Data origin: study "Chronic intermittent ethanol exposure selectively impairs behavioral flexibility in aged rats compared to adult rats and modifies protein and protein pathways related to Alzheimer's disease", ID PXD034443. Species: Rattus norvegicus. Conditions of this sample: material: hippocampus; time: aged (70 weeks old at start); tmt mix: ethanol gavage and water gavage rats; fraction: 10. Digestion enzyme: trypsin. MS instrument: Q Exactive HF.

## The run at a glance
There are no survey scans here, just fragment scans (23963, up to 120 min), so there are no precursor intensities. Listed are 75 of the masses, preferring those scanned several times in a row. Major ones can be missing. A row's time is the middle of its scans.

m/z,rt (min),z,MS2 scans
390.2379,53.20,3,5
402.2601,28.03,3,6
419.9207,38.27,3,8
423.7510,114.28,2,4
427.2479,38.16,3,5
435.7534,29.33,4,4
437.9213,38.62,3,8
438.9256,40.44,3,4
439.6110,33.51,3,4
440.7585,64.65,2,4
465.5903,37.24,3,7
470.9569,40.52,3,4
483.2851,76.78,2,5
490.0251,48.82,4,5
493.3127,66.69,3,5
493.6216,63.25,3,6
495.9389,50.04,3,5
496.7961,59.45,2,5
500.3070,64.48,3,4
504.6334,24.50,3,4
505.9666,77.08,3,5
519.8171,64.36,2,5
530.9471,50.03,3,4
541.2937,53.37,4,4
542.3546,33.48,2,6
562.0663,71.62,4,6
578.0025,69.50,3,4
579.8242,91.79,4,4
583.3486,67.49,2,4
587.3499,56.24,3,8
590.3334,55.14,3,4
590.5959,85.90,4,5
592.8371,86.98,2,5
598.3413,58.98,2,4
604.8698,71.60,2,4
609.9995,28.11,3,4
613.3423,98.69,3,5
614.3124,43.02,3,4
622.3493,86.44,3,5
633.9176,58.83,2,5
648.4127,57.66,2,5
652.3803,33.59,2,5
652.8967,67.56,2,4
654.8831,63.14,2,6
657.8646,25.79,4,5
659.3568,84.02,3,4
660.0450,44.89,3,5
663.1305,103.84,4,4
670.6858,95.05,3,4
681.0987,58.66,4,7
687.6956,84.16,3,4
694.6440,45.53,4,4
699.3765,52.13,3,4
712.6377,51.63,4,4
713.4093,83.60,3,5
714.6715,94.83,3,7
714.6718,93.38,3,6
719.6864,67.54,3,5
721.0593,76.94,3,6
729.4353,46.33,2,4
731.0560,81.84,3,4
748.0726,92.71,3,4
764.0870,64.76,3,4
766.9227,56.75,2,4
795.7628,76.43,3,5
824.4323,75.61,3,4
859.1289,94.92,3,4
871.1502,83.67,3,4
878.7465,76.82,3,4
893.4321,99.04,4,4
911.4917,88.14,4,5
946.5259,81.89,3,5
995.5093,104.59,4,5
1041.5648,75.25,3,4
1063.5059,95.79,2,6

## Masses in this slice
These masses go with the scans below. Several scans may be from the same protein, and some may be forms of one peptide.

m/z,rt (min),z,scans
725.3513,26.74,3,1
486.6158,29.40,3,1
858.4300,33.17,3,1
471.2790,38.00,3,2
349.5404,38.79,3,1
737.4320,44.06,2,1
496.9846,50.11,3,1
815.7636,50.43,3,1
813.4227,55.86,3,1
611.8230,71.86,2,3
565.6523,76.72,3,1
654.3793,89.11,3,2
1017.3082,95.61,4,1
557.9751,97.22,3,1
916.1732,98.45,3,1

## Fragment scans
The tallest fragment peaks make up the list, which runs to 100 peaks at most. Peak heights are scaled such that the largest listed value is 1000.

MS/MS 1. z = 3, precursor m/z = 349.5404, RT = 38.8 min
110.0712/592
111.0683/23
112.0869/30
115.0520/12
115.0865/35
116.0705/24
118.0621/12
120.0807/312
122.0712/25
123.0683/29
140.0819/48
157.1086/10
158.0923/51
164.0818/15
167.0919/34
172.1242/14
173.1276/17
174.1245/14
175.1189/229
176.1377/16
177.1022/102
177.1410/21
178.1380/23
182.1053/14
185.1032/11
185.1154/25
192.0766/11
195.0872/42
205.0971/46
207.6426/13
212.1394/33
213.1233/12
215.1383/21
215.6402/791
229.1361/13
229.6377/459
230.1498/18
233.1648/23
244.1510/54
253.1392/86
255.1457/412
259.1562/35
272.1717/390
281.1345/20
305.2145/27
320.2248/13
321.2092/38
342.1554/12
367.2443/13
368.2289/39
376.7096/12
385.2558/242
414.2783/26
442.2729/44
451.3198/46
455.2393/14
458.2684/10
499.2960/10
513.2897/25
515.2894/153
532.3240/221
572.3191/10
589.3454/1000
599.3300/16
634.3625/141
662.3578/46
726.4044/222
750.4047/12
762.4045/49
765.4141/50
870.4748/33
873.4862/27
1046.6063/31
Explained peaks:
- imm R-NH3, 112.0869
- y1-H2O, 157.1086
- y1-NH3, 158.0923
- y1, 175.1189
- y2-NH3, 255.1457
- y2, 272.1717
- whole tag, 305.2145
- y3-H2O, 367.2443
- y3-NH3, 368.2289
- y3, 385.2558
- y4, 442.2729
- a4, 634.3625
- b4, 662.3578
- p, 1046.6063
Peptide call: [TMTpro]-GGWGLPR (moderate, 75%)

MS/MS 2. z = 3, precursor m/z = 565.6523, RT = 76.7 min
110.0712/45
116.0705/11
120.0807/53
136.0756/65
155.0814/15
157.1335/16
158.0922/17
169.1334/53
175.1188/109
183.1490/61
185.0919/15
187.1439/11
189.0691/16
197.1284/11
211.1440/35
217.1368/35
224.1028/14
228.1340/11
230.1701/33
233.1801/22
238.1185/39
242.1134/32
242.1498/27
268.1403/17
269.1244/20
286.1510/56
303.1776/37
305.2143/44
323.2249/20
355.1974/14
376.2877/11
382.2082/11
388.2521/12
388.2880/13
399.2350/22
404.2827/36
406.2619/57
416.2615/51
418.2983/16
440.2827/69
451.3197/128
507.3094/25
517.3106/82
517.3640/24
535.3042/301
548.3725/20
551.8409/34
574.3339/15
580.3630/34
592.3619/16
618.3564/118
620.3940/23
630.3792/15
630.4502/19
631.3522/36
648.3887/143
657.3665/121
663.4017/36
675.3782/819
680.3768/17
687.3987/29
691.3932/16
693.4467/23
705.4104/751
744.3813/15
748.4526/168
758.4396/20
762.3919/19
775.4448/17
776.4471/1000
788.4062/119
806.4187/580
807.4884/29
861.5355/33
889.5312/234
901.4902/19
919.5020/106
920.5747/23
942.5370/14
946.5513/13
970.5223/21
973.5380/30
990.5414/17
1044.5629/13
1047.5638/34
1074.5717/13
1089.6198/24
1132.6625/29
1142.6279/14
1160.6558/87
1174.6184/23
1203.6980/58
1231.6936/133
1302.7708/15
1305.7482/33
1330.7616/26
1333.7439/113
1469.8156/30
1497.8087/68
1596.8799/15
Explained peaks:
- y1-NH3, 158.0922
- y1, 175.1188
- int. MG, 189.0691
- int. LQ, 242.1498
- y2-NH3, 286.1510
- y2, 303.1776
- whole tag, 305.2143
- y3-NH3, 399.2350
- b1, 406.2619
- y3, 416.2615
- a2, 507.3094
- y4, 517.3106
- b2, 535.3042
- y5, 618.3564
- a3, 620.3940
- b3-H2O, 630.3792
- b3, 648.3887
- y6-H2O, 657.3665
- y6, 675.3782
- b4-H2O, 687.3987
- b4, 705.4104
- a5, 748.4526
- b5-H2O, 758.4396
- b5, 776.4471
- y7-H2O, 788.4062
- y7, 806.4187
- a6, 861.5355
- b6, 889.5312
- y8-H2O, 901.4902
- y8, 919.5020
- y9, 990.5414
- y10, 1047.5638
- y11-H2O, 1142.6279
- y11, 1160.6558
Peptide call: [TMTpro]-TELGALMGTTLQR (very strong, 99%)

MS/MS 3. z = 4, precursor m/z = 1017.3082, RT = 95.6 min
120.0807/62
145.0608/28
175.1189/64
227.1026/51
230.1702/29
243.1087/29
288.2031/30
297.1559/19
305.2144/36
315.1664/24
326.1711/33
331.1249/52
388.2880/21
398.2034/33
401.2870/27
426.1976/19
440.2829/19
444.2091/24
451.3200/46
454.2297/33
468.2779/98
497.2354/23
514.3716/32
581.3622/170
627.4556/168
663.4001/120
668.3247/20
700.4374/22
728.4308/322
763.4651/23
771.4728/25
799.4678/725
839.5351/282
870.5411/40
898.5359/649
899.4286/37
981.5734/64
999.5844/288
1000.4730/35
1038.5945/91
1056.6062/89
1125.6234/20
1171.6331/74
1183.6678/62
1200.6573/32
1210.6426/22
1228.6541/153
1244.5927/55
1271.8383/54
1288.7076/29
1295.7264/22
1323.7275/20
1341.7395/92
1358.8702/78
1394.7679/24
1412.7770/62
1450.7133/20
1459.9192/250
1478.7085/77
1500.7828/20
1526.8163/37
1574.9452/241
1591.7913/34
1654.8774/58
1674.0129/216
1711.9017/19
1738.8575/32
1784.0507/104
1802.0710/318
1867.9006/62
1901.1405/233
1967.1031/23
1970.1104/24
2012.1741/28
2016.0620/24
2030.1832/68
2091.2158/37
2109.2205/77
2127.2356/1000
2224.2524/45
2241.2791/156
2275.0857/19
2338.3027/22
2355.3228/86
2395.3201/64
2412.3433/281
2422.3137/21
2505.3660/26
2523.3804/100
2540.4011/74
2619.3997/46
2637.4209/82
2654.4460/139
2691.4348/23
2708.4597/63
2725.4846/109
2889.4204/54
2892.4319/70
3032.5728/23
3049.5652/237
Explained peaks:
- imm F, 120.0807
- y1, 175.1189
- int. PE, 227.1026
- int. NQ, 243.1087
- y2, 288.2031
- whole tag, 305.2144
- int. PEV, 326.1711
- int. TGN[Deamidated]G, 331.1249
- y3, 401.2870
- a1, 440.2829
- int. QVDT, 444.2091
- int. PEVQ, 454.2297
- b1, 468.2779
- y4, 514.3716
- b2, 581.3622
- y5, 627.4556
- int. PEVQVD, 668.3247
- a3, 700.4374
- b3, 728.4308
- a4, 771.4728
- b4, 799.4678
- y7, 839.5351
- a5, 870.5411
- b5, 898.5359
- b6-H2O, 981.5734
- b6, 999.5844
- b7-H2O, 1038.5945
- b7, 1056.6062
- b8, 1171.6331
- a9, 1200.6573
- b9-H2O, 1210.6426
- b9, 1228.6541
- y8, 1271.8383
- b10-H2O, 1323.7275
- b10, 1341.7395
- y9, 1358.8702
- b11-H2O, 1394.7679
- b11, 1412.7770
- y10, 1459.9192
- b12, 1526.8163
- y11, 1574.9452
- b13, 1654.8774
- y12, 1674.0129
- b14, 1711.9017
- y13-H2O, 1784.0507
- y13, 1802.0710
- y14, 1901.1405
- y15-H2O, 2012.1741
- y15, 2030.1832
- y16-H2O, 2109.2205
- y16, 2127.2356
- y17-NH3, 2224.2524
- y17, 2241.2791
- y18-NH3, 2338.3027
- y18, 2355.3228
- y19-NH3, 2395.3201
- y19, 2412.3433
- y20-NH3, 2523.3804
- y20, 2540.4011
- y21-NH3, 2637.4209
- y21, 2654.4460
- y22-NH3, 2708.4597
- y22, 2725.4846
Peptide call: [TMTpro]-YLFAVTGN[Deamidated]GLANQGNNPEVQVDTSK[TMTpro]PDILILR (very strong, 99%)

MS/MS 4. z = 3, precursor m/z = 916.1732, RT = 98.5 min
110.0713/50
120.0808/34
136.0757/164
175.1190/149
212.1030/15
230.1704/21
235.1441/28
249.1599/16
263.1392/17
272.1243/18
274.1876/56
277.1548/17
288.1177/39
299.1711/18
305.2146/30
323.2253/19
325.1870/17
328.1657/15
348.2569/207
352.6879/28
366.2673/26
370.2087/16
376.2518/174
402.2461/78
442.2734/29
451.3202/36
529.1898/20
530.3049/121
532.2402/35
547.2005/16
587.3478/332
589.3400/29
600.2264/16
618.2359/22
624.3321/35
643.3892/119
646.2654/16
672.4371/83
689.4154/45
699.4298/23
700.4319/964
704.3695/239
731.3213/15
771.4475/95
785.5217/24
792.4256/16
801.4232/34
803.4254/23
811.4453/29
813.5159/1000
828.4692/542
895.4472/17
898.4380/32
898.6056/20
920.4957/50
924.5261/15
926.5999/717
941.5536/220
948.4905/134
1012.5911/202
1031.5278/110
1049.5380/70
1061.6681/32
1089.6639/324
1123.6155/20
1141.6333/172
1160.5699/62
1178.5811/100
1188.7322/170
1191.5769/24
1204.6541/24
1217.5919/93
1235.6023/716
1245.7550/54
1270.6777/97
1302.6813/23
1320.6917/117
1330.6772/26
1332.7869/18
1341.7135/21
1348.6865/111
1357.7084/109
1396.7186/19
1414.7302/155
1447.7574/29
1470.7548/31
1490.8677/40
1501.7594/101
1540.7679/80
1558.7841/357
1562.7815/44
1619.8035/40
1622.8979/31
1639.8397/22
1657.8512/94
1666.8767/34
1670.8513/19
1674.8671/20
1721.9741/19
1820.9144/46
Explained peaks:
- imm Y, 136.0757
- y1, 175.1190
- int. PN, 212.1030
- int. YV-CO, 235.1441
- int. LY-CO, 249.1599
- int. YV, 263.1392
- y2, 274.1876
- int. LY, 277.1548
- int. LGQ, 299.1711
- whole tag, 305.2146
- int. PNI, 325.1870
- a1, 348.2569
- int. QLQ, 370.2087
- b1, 376.2518
- y3, 402.2461
- y4, 530.3049
- b3, 587.3478
- y5, 643.3892
- a4, 672.4371
- b4, 700.4319
- y6, 771.4475
- a5, 785.5217
- y7-NH3, 811.4453
- b5, 813.5159
- y7, 828.4692
- a6, 898.6056
- y8-NH3, 924.5261
- b6, 926.5999
- y8, 941.5536
- y9, 1012.5911
- a7, 1061.6681
- b7, 1089.6639
- y10-H2O, 1123.6155
- y10, 1141.6333
- b8, 1188.7322
- b9, 1245.7550
- y11, 1270.6777
- b10, 1332.7869
- y12, 1357.7084
- y13-H2O, 1396.7186
- y13, 1414.7302
- y14, 1501.7594
- y15-H2O, 1540.7679
- y15, 1558.7841
- y16-H2O, 1639.8397
- y16, 1657.8512
- y17, 1820.9144
Peptide call: [TMTpro]-APNILLYVGSGSEEALGQLQQVR (very strong, 99%)

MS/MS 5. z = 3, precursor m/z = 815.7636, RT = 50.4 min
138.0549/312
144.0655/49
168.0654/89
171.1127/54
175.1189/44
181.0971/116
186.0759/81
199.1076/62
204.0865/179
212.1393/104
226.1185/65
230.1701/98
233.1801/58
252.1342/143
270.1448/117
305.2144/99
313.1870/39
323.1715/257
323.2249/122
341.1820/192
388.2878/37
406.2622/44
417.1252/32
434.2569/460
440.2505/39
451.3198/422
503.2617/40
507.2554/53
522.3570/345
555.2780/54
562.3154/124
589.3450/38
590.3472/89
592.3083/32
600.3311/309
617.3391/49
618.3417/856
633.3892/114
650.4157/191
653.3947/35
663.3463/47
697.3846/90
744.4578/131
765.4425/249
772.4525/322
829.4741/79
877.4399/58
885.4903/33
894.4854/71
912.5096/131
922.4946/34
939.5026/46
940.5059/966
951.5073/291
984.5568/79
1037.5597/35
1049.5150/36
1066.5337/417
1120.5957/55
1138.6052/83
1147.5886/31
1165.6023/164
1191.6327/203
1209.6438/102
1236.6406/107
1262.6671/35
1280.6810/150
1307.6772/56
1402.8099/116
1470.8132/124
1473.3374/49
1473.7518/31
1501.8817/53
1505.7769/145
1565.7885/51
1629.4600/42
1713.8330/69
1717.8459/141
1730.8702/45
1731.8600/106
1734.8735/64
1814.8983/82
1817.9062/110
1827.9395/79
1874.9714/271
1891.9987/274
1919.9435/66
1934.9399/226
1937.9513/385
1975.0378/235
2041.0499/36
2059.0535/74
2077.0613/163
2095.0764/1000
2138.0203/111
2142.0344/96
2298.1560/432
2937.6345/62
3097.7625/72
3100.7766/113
Explained peaks:
- int. AV, 171.1127
- int. PT-H2O, 181.0971
- int. PT, 199.1076
- int. PQ, 226.1185
- int. PTA-H2O, 252.1342
- int. PTA, 270.1448
- whole tag, 305.2144
- int. PPQ, 323.1715
- int. PTAA, 341.1820
- a1, 406.2622
- int. DGED, 417.1252
- b1, 434.2569
- int. PTAAV, 440.2505
- y1, 451.3198
- int. PSPPQ, 507.2554
- y2, 522.3570
- int. PTAAVD, 555.2780
- a3, 590.3472
- int. PPQPTA, 592.3083
- b3-H2O, 600.3311
- b3, 618.3417
- y3-NH3, 633.3892
- y3, 650.4157
- b4-H2O, 697.3846
- y4, 765.4425
- y5, 894.4854
- a6, 912.5096
- b6-H2O, 922.4946
- b6, 940.5059
- y6, 951.5073
- b7, 1037.5597
- y7-NH3, 1049.5150
- y7, 1066.5337
- b8-H2O, 1120.5957
- b8, 1138.6052
- y8-H2O, 1147.5886
- y8, 1165.6023
- b9-H2O, 1191.6327
- b9, 1209.6438
- y9, 1236.6406
- b10-H2O, 1262.6671
- b10, 1280.6810
- y10, 1307.6772
- y12, 1505.7769
- y15, 1827.9395
Peptide call: [TMTpro]-EPSPPQPTAAVDGEDQAK[TMTpro] (very strong, 99%)

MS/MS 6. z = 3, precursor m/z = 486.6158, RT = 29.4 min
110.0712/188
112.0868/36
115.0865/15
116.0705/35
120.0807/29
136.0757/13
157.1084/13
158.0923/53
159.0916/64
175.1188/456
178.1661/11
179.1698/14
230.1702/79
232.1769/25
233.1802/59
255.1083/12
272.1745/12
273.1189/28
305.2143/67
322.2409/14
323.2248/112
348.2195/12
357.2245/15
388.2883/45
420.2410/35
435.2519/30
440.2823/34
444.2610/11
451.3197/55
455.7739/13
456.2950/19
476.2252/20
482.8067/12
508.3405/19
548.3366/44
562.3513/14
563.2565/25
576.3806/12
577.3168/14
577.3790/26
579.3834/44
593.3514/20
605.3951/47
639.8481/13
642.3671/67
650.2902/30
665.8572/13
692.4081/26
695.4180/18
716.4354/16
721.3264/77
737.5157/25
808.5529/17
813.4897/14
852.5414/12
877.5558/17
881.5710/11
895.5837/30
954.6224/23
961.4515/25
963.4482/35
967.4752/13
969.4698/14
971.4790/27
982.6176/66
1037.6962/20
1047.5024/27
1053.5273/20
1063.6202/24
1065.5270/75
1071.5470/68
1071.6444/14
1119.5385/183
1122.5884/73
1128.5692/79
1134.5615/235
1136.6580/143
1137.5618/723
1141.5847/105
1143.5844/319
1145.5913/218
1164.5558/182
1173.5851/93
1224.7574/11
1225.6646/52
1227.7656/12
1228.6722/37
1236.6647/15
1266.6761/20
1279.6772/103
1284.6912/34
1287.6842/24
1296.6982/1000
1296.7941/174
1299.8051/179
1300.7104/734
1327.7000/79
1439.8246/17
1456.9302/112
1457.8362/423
Explained peaks:
- imm R-NH3, 112.0868
- y1-H2O, 157.1084
- y1-NH3, 158.0923
- imm W, 159.0916
- y1, 175.1188
- y2-NH3, 273.1189
- whole tag, 305.2143
- y3, 476.2252
- b4-H2O 2+, 482.8067
- y4, 563.2565
- b6 2+, 642.3671
- y5, 650.2902
- y6, 721.3264
- b1, 737.5157
- b2, 808.5529
- b3, 895.5837
- a4, 954.6224
- b4, 982.6176
- p, 1457.8362
Peptide call: [TMTpro]-K[TMTpro]ASSWN[Deamidated]R (moderate, 70%)

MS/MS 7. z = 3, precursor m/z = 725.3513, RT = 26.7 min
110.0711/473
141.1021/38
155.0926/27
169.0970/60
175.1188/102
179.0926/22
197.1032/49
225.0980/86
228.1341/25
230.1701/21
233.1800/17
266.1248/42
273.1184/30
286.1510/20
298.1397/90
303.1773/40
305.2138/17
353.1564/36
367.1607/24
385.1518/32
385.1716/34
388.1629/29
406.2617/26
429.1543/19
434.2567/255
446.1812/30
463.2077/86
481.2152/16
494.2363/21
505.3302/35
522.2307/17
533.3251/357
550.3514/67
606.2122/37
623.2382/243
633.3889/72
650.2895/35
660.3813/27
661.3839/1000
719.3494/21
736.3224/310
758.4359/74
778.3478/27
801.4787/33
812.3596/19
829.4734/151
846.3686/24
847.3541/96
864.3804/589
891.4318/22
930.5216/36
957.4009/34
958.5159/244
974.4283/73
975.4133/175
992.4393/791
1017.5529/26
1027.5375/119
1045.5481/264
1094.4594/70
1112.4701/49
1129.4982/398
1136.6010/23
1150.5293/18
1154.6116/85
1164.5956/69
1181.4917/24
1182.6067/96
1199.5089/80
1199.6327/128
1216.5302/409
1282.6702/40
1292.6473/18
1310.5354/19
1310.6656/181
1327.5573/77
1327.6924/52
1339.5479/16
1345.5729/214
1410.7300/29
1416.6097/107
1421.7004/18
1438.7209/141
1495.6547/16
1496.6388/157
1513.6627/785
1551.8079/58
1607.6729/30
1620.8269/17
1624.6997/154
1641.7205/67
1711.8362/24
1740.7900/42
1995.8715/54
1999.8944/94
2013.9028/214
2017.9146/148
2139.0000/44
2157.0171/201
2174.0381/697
Explained peaks:
- imm H, 110.0711
- int. PA-CO, 141.1021
- int. PA, 169.0970
- y1, 175.1188
- int. SH-CO, 197.1032
- int. SH, 225.0980
- int. VQ, 228.1341
- int. HQ, 266.1248
- y2-NH3, 286.1510
- int. PAE, 298.1397
- y2, 303.1773
- whole tag, 305.2138
- int. SHQ, 353.1564
- int. PAES, 385.1716
- a1, 406.2617
- b1, 434.2567
- y3-NH3, 446.1812
- y3, 463.2077
- int. SHQQ, 481.2152
- a2, 505.3302
- int. PAESH, 522.2307
- b2, 533.3251
- y4-NH3, 606.2122
- y4, 623.2382
- a3, 633.3889
- int. PAESHQ, 650.2895
- b3, 661.3839
- p-H2O 3+, 719.3494
- y5, 736.3224
- b4, 758.4359
- a5, 801.4787
- y13-H2O 2+, 812.3596
- b5, 829.4734
- y6-NH3, 847.3541
- y6, 864.3804
- a6, 930.5216
- b6, 958.5159
- y7-NH3, 975.4133
- y7, 992.4393
- a7, 1017.5529
- b7-H2O, 1027.5375
- b7, 1045.5481
- y8-NH3, 1112.4701
- y8, 1129.4982
- a8, 1154.6116
- b8-H2O, 1164.5956
- b8, 1182.6067
- y9-NH3, 1199.5089
- y9, 1216.5302
- a9, 1282.6702
- b9-H2O, 1292.6473
- b9, 1310.6656
- y10-H2O, 1327.5573
- y10, 1345.5729
- a10, 1410.7300
- y11, 1416.6097
- b10-NH3, 1421.7004
- b10, 1438.7209
- y12-H2O, 1495.6547
- y12-NH3, 1496.6388
- y12, 1513.6627
- b11, 1551.8079
- y13-NH3, 1624.6997
- y13, 1641.7205
- b12, 1711.8362
- y14, 1740.7900
- p, 2174.0381
Peptide call: [TMTpro]-EVQPAESHQQLC[Carbamidomethyl]C[Carbamidomethyl]QR (very strong, 99%)

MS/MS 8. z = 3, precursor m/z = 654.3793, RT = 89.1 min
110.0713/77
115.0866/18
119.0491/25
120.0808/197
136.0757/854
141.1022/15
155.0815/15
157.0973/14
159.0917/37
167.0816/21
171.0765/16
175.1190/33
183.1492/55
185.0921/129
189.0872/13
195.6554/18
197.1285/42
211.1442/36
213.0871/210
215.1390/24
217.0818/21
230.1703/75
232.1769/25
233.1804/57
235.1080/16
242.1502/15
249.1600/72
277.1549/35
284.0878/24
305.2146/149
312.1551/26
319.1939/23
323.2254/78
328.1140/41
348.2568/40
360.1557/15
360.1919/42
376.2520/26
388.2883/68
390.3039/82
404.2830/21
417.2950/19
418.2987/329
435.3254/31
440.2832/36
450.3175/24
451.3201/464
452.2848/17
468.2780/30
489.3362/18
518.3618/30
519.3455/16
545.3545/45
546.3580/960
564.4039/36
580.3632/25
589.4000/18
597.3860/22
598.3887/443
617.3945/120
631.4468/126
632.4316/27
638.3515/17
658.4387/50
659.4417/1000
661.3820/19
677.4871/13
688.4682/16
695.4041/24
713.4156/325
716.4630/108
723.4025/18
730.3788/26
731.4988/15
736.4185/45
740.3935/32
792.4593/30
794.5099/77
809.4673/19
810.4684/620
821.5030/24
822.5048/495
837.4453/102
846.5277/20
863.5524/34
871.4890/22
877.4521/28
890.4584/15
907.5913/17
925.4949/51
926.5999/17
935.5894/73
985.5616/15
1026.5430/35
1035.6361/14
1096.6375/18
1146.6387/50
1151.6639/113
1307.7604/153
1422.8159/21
Explained peaks:
- imm F, 120.0808
- imm Y, 136.0757
- int. DP-CO, 185.0921
- int. TD-CO, 189.0872
- int. LT-H2O, 197.1285
- int. DP, 213.0871
- int. LT, 215.1390
- int. TD, 217.0818
- int. QI, 242.1502
- int. IY-CO, 249.1600
- int. IY, 277.1549
- whole tag, 305.2146
- int. DPD, 328.1140
- int. PDF, 360.1557
- a1, 390.3039
- b1, 418.2987
- y1, 451.3201
- a2, 518.3618
- b2, 546.3580
- y2, 598.3887
- a3, 631.4468
- b3, 659.4417
- y3-H2O, 695.4041
- y3, 713.4156
- y4-H2O, 792.4593
- a4, 794.5099
- y4, 810.4684
- b4, 822.5048
- a5, 907.5913
- y5, 925.4949
- b5, 935.5894
- y6, 1026.5430
- b7, 1151.6639
Peptide call: [TMTpro]-IQIYLTDPDFK[TMTpro] (very strong, 99%)

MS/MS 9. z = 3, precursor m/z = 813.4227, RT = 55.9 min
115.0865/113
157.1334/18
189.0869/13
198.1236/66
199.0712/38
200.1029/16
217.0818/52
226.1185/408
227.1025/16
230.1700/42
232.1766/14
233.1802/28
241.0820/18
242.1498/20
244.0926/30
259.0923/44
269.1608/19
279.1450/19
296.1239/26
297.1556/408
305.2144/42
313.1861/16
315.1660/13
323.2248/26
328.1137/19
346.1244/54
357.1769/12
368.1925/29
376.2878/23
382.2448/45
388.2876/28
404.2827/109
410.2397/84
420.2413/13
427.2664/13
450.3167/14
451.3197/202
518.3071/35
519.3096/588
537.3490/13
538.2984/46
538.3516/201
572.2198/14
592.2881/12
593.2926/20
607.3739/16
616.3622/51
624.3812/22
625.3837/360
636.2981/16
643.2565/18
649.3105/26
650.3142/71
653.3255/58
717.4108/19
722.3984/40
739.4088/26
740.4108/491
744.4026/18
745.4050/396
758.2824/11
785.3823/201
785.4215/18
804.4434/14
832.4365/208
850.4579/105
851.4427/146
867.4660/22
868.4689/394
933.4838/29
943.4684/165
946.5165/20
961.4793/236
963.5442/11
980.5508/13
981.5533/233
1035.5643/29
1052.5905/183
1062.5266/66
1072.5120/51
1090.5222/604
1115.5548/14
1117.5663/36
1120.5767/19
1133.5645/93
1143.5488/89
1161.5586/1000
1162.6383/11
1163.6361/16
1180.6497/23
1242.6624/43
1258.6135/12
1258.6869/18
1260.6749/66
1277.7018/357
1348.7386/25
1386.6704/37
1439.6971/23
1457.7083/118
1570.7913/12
Explained peaks:
- int. ES-CO, 189.0869
- int. PQ-CO, 198.1236
- int. ES-H2O, 199.0712
- int. QA, 200.1029
- int. ES, 217.0818
- int. PQ, 226.1185
- int. PE, 227.1025
- int. EE-H2O, 241.0820
- int. LQ, 242.1498
- int. QD, 244.0926
- int. EE, 259.0923
- int. APQ, 297.1556
- whole tag, 305.2144
- int. QAL, 313.1861
- int. ESE-H2O, 328.1137
- int. ESE, 346.1244
- int. LQD, 357.1769
- int. APQA, 368.1925
- a1, 376.2878
- b1, 404.2827
- int. PQAL, 410.2397
- y1, 451.3197
- b2, 519.3096
- int. PQALQ, 538.2984
- y2, 538.3516
- int. PESEE, 572.2198
- y3-H2O, 607.3739
- b3, 616.3622
- y3, 625.3837
- int. PESEEA, 643.2565
- int. PQALQD, 653.3255
- a4, 717.4108
- y4-H2O, 722.3984
- y4, 740.4108
- b4, 745.4050
- a5, 804.4434
- b5, 832.4365
- y5-H2O, 850.4579
- y5-NH3, 851.4427
- y5, 868.4689
- a6, 933.4838
- b6-H2O, 943.4684
- b6, 961.4793
- y6-H2O, 963.5442
- y6, 981.5533
- y7-NH3, 1035.5643
- y7, 1052.5905
- a7, 1062.5266
- b7-H2O, 1072.5120
- b7, 1090.5222
- a8, 1133.5645
- b8-H2O, 1143.5488
- b8, 1161.5586
- y8-H2O, 1162.6383
- y8-H2O iso1, 1163.6361
- y8, 1180.6497
- b9, 1258.6135
- y9-NH3, 1260.6749
- y9, 1277.7018
- y10, 1348.7386
- b10, 1386.6704
- b11-H2O, 1439.6971
- b11, 1457.7083
- b12, 1570.7913
Peptide call: [TMTpro]-VDPESEEAPQALQDSSK[TMTpro] (very strong, 99%)

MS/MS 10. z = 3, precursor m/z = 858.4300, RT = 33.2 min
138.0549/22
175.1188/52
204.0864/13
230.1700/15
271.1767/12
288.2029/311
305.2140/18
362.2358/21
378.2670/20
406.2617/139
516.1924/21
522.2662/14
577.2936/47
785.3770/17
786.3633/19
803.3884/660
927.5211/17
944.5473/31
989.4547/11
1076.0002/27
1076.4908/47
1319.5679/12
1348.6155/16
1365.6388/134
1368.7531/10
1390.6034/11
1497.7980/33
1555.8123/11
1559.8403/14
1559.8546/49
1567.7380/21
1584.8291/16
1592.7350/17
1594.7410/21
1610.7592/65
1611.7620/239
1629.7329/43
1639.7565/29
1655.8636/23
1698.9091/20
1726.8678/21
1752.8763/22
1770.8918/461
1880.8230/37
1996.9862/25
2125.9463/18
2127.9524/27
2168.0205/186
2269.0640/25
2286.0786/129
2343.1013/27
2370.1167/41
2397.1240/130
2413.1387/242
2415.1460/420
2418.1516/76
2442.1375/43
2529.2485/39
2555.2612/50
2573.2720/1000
Explained peaks:
- y1, 175.1188
- y2-NH3, 271.1767
- y2, 288.2029
- whole tag, 305.2140
- a1, 378.2670
- b1, 406.2617
- int. PESSD, 516.1924
- y5, 577.2936
- y7-H2O, 785.3770
- y7-NH3, 786.3633
- y7, 803.3884
- b6-NH3, 927.5211
- b6, 944.5473
- y9, 989.4547
- y21-NH3 2+, 1076.0002
- y10, 1076.4908
- y12, 1319.5679
- b11, 1368.7531
- y13, 1390.6034
- b12, 1497.7980
- b13, 1584.8291
- y16, 1629.7329
- b14, 1655.8636
- b15-H2O, 1752.8763
- b15, 1770.8918
- b17, 1996.9862
- y21, 2168.0205
- b20-NH3, 2269.0640
- b20, 2286.0786
- p, 2573.2720
Peptide call: [TMTpro]-TPPSTRPAAANESADPESSDLR (very strong, 99%)

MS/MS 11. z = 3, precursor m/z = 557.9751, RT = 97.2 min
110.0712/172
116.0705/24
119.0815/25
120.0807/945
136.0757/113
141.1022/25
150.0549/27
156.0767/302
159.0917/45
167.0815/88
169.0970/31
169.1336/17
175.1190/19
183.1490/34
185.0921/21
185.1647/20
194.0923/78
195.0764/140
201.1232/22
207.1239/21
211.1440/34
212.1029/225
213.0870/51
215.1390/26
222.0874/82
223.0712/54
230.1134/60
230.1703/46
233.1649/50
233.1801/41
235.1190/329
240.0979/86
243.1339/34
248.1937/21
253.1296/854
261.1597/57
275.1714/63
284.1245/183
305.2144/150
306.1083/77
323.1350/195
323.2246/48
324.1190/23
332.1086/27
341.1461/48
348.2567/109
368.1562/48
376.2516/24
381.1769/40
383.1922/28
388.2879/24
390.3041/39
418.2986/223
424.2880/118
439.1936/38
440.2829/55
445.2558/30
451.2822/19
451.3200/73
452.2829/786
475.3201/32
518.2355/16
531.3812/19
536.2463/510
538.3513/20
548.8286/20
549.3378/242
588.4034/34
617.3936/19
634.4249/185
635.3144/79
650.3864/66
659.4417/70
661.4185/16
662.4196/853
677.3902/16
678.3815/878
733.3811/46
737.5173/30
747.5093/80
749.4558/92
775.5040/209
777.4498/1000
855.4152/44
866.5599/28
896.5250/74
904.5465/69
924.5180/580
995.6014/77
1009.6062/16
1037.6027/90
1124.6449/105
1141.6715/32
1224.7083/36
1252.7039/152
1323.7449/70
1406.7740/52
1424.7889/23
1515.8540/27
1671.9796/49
Explained peaks:
- imm H, 110.0712
- imm F, 120.0807
- int. PA-CO, 141.1022
- y1, 156.0767
- int. PA, 169.0970
- int. DP-CO, 185.0921
- int. DP, 213.0870
- int. FL-CO, 233.1649
- y2-H2O, 235.1190
- y2, 253.1296
- int. FL, 261.1597
- int. PAD, 284.1245
- whole tag, 305.2144
- y3, 368.1562
- int. PADP, 381.1769
- int. VPAD, 383.1922
- a1, 390.3041
- b1, 418.2986
- y4, 439.1936
- y5-H2O, 518.2355
- y5, 536.2463
- b2, 549.3378
- y6, 635.3144
- a3, 650.3864
- b3, 678.3815
- a4, 749.4558
- b4, 777.4498
- a5, 896.5250
- b5, 924.5180
- a6, 1009.6062
- b6, 1037.6027
Peptide call: [TMTpro]-IMEVFLVPADPH (very strong, 99%)

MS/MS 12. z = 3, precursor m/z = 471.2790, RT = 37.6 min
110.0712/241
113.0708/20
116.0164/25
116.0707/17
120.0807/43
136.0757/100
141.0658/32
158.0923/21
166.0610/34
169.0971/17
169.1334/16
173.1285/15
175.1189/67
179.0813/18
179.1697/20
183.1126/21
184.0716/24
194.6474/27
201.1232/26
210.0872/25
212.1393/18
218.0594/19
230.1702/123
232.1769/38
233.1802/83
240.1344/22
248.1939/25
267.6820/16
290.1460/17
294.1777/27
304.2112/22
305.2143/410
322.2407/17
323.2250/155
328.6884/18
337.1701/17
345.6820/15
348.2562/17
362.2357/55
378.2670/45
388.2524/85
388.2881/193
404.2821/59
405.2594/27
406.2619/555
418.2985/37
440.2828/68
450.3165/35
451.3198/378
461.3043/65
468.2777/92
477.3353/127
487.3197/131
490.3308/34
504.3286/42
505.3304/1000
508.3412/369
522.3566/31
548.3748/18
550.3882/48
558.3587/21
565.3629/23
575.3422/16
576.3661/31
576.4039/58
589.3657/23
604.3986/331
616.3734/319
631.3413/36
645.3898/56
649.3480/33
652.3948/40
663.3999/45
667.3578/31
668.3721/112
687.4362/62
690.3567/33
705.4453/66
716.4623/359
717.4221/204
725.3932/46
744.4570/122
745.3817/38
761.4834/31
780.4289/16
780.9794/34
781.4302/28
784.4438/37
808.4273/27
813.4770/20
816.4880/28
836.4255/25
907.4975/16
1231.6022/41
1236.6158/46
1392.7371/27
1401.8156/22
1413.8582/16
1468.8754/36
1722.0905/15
Explained peaks:
- int. T[Dehydrated]G-CO, 113.0708
- int. T[Dehydrated]G, 141.0658
- int. VT[Dehydrated], 183.1126
- int. GC[Carbamidomethyl], 218.0594
- int. VT[Dehydrated]G, 240.1344
- whole tag, 305.2143
- a1, 378.2670
- b1, 406.2619
- y1, 451.3198
- a2, 477.3353
- b2-H2O, 487.3197
- y2-H2O, 490.3308
- b2, 505.3304
- y2, 508.3412
- a3, 576.4039
- b3, 604.3986
- y3, 668.3721
- b4, 687.4362
- a5, 716.4623
- y4, 725.3932
- b5, 744.4570
- y5, 808.4273
- y6, 907.4975
Peptide call: [TMTpro]-TVVT[Dehydrated]GC[Carbamidomethyl]GK[TMTpro] (strong, 85%)

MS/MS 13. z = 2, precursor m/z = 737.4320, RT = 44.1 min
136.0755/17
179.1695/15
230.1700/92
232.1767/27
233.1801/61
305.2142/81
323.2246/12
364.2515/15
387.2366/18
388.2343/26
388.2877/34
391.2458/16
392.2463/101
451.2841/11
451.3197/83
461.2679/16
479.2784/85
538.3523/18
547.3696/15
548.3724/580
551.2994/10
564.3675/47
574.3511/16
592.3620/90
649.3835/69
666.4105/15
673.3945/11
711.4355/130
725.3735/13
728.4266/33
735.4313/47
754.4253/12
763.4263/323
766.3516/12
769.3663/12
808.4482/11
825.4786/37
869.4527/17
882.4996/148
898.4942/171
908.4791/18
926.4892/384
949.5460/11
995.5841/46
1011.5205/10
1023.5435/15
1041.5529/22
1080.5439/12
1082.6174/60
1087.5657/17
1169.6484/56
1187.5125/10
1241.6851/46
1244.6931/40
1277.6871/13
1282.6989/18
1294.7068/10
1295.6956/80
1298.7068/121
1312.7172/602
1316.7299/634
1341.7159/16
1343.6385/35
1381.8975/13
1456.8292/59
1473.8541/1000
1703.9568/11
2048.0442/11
Explained peaks:
- imm Y, 136.0755
- whole tag, 305.2142
- a1, 364.2515
- b1, 392.2463
- a2, 451.2841
- y1, 451.3197
- b2-H2O, 461.2679
- b2, 479.2784
- y2, 548.3724
- a3, 564.3675
- b3-H2O, 574.3511
- b3, 592.3620
- b4, 649.3835
- y3, 711.4355
- p-H2O 2+, 728.4266
- a5, 735.4313
- b5, 763.4263
- y4-NH3, 808.4482
- y4, 825.4786
- y5, 882.4996
- a6, 898.4942
- b6-H2O, 908.4791
- b6, 926.4892
- y6, 995.5841
- b7, 1023.5435
- y7, 1082.6174
- p, 1473.8541
Peptide call: [TMTpro]-SSLGNYPK[TMTpro] (very strong, 99%)

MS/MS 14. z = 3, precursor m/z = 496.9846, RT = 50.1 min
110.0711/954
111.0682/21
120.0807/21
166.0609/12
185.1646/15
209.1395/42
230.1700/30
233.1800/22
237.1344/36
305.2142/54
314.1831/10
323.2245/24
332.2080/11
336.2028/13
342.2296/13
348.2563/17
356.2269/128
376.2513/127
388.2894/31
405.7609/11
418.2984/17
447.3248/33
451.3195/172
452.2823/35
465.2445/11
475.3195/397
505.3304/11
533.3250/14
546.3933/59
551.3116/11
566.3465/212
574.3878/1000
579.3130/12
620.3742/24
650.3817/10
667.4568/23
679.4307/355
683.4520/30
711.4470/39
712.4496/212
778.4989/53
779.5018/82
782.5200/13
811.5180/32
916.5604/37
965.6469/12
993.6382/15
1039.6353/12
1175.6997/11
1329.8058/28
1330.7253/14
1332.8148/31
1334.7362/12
Explained peaks:
- imm H, 110.0711
- int. VH-CO, 209.1395
- int. VH, 237.1344
- whole tag, 305.2142
- int. VVH, 336.2028
- a1, 348.2563
- b4 2+, 356.2269
- b1, 376.2513
- b5 2+, 405.7609
- a2, 447.3248
- y1, 451.3195
- int. HVLD, 465.2445
- b2, 475.3195
- a3, 546.3933
- y2, 566.3465
- b3, 574.3878
- y3, 679.4307
- a4, 683.4520
- b4, 711.4470
- y4, 778.4989
Peptide call: [TMTpro]-AVVHVLDK[TMTpro] (very strong, 99%)

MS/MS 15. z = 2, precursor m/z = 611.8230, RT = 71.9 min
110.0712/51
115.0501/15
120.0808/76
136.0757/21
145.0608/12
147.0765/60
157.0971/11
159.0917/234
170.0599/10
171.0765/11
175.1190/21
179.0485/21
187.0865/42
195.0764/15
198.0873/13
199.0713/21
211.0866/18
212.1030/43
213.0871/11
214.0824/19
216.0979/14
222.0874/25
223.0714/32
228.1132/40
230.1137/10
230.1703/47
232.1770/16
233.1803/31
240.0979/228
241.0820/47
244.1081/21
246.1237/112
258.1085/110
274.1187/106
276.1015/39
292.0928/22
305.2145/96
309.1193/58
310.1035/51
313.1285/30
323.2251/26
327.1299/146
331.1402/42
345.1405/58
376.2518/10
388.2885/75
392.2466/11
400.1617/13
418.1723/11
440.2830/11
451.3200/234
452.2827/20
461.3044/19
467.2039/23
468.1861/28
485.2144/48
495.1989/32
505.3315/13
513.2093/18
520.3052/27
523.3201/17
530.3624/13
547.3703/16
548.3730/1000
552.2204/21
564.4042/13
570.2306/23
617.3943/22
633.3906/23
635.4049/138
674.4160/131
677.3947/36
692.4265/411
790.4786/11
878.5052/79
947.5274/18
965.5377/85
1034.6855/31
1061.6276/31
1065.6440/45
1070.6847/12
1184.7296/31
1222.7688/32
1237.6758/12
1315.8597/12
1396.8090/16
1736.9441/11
Explained peaks: no ion series assigned
Peptide call: no confident match

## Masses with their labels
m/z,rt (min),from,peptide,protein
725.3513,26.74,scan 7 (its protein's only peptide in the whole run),[TMTpro]-EVQPAESHQQLC[Carbamidomethyl]C[Carbamidomethyl]QR,Snx32 (rests on one peptide)
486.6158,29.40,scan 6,[TMTpro]-K[TMTpro]ASSWN[Deamidated]R (uncertain),"Septin3, if the peptide is right"
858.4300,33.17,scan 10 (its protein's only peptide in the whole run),[TMTpro]-TPPSTRPAAANESADPESSDLR,Samhd1 (rests on one peptide)
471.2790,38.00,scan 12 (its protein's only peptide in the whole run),[TMTpro]-TVVT[Dehydrated]GC[Carbamidomethyl]GK[TMTpro],Cd151 (rests on one peptide)
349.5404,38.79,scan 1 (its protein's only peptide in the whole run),[TMTpro]-GGWGLPR (uncertain),"Fut4, if the peptide is right (rests on one peptide)"
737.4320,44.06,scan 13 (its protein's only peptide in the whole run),[TMTpro]-SSLGNYPK[TMTpro],Tfam (rests on one peptide)
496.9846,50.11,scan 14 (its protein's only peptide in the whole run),[TMTpro]-AVVHVLDK[TMTpro],Epg5 (rests on one peptide)
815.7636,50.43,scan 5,[TMTpro]-EPSPPQPTAAVDGEDQAK[TMTpro],Pbxip1
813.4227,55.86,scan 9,[TMTpro]-VDPESEEAPQALQDSSK[TMTpro],Pbxip1
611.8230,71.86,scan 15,unknown,-
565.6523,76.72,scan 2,[TMTpro]-TELGALMGTTLQR,Usp4
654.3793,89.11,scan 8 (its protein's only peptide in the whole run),[TMTpro]-IQIYLTDPDFK[TMTpro],Ttc3 (rests on one peptide)
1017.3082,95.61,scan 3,[TMTpro]-YLFAVTGN[Deamidated]GLANQGNNPEVQVDTSK[TMTpro]PDILILR,Gpc4
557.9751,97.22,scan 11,[TMTpro]-IMEVFLVPADPH,Usp4
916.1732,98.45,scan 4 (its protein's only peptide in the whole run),[TMTpro]-APNILLYVGSGSEEALGQLQQVR,Hlcs (rests on one peptide)

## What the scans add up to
- Scans 2 and 11: 2 peptides of Ubiquitin carboxyl-terminal hydrolase 4 (Usp4, B2GUZ1). These scans cover residues 18-30 and 488-499 of its 961 residues.
- Scans 5 and 9: 2 peptides of Pre-B-cell leukemia transcription factor-interacting protein 1 (Pbxip1, A2VD12). These scans cover residues 30-46 and 164-181 of its 722 residues.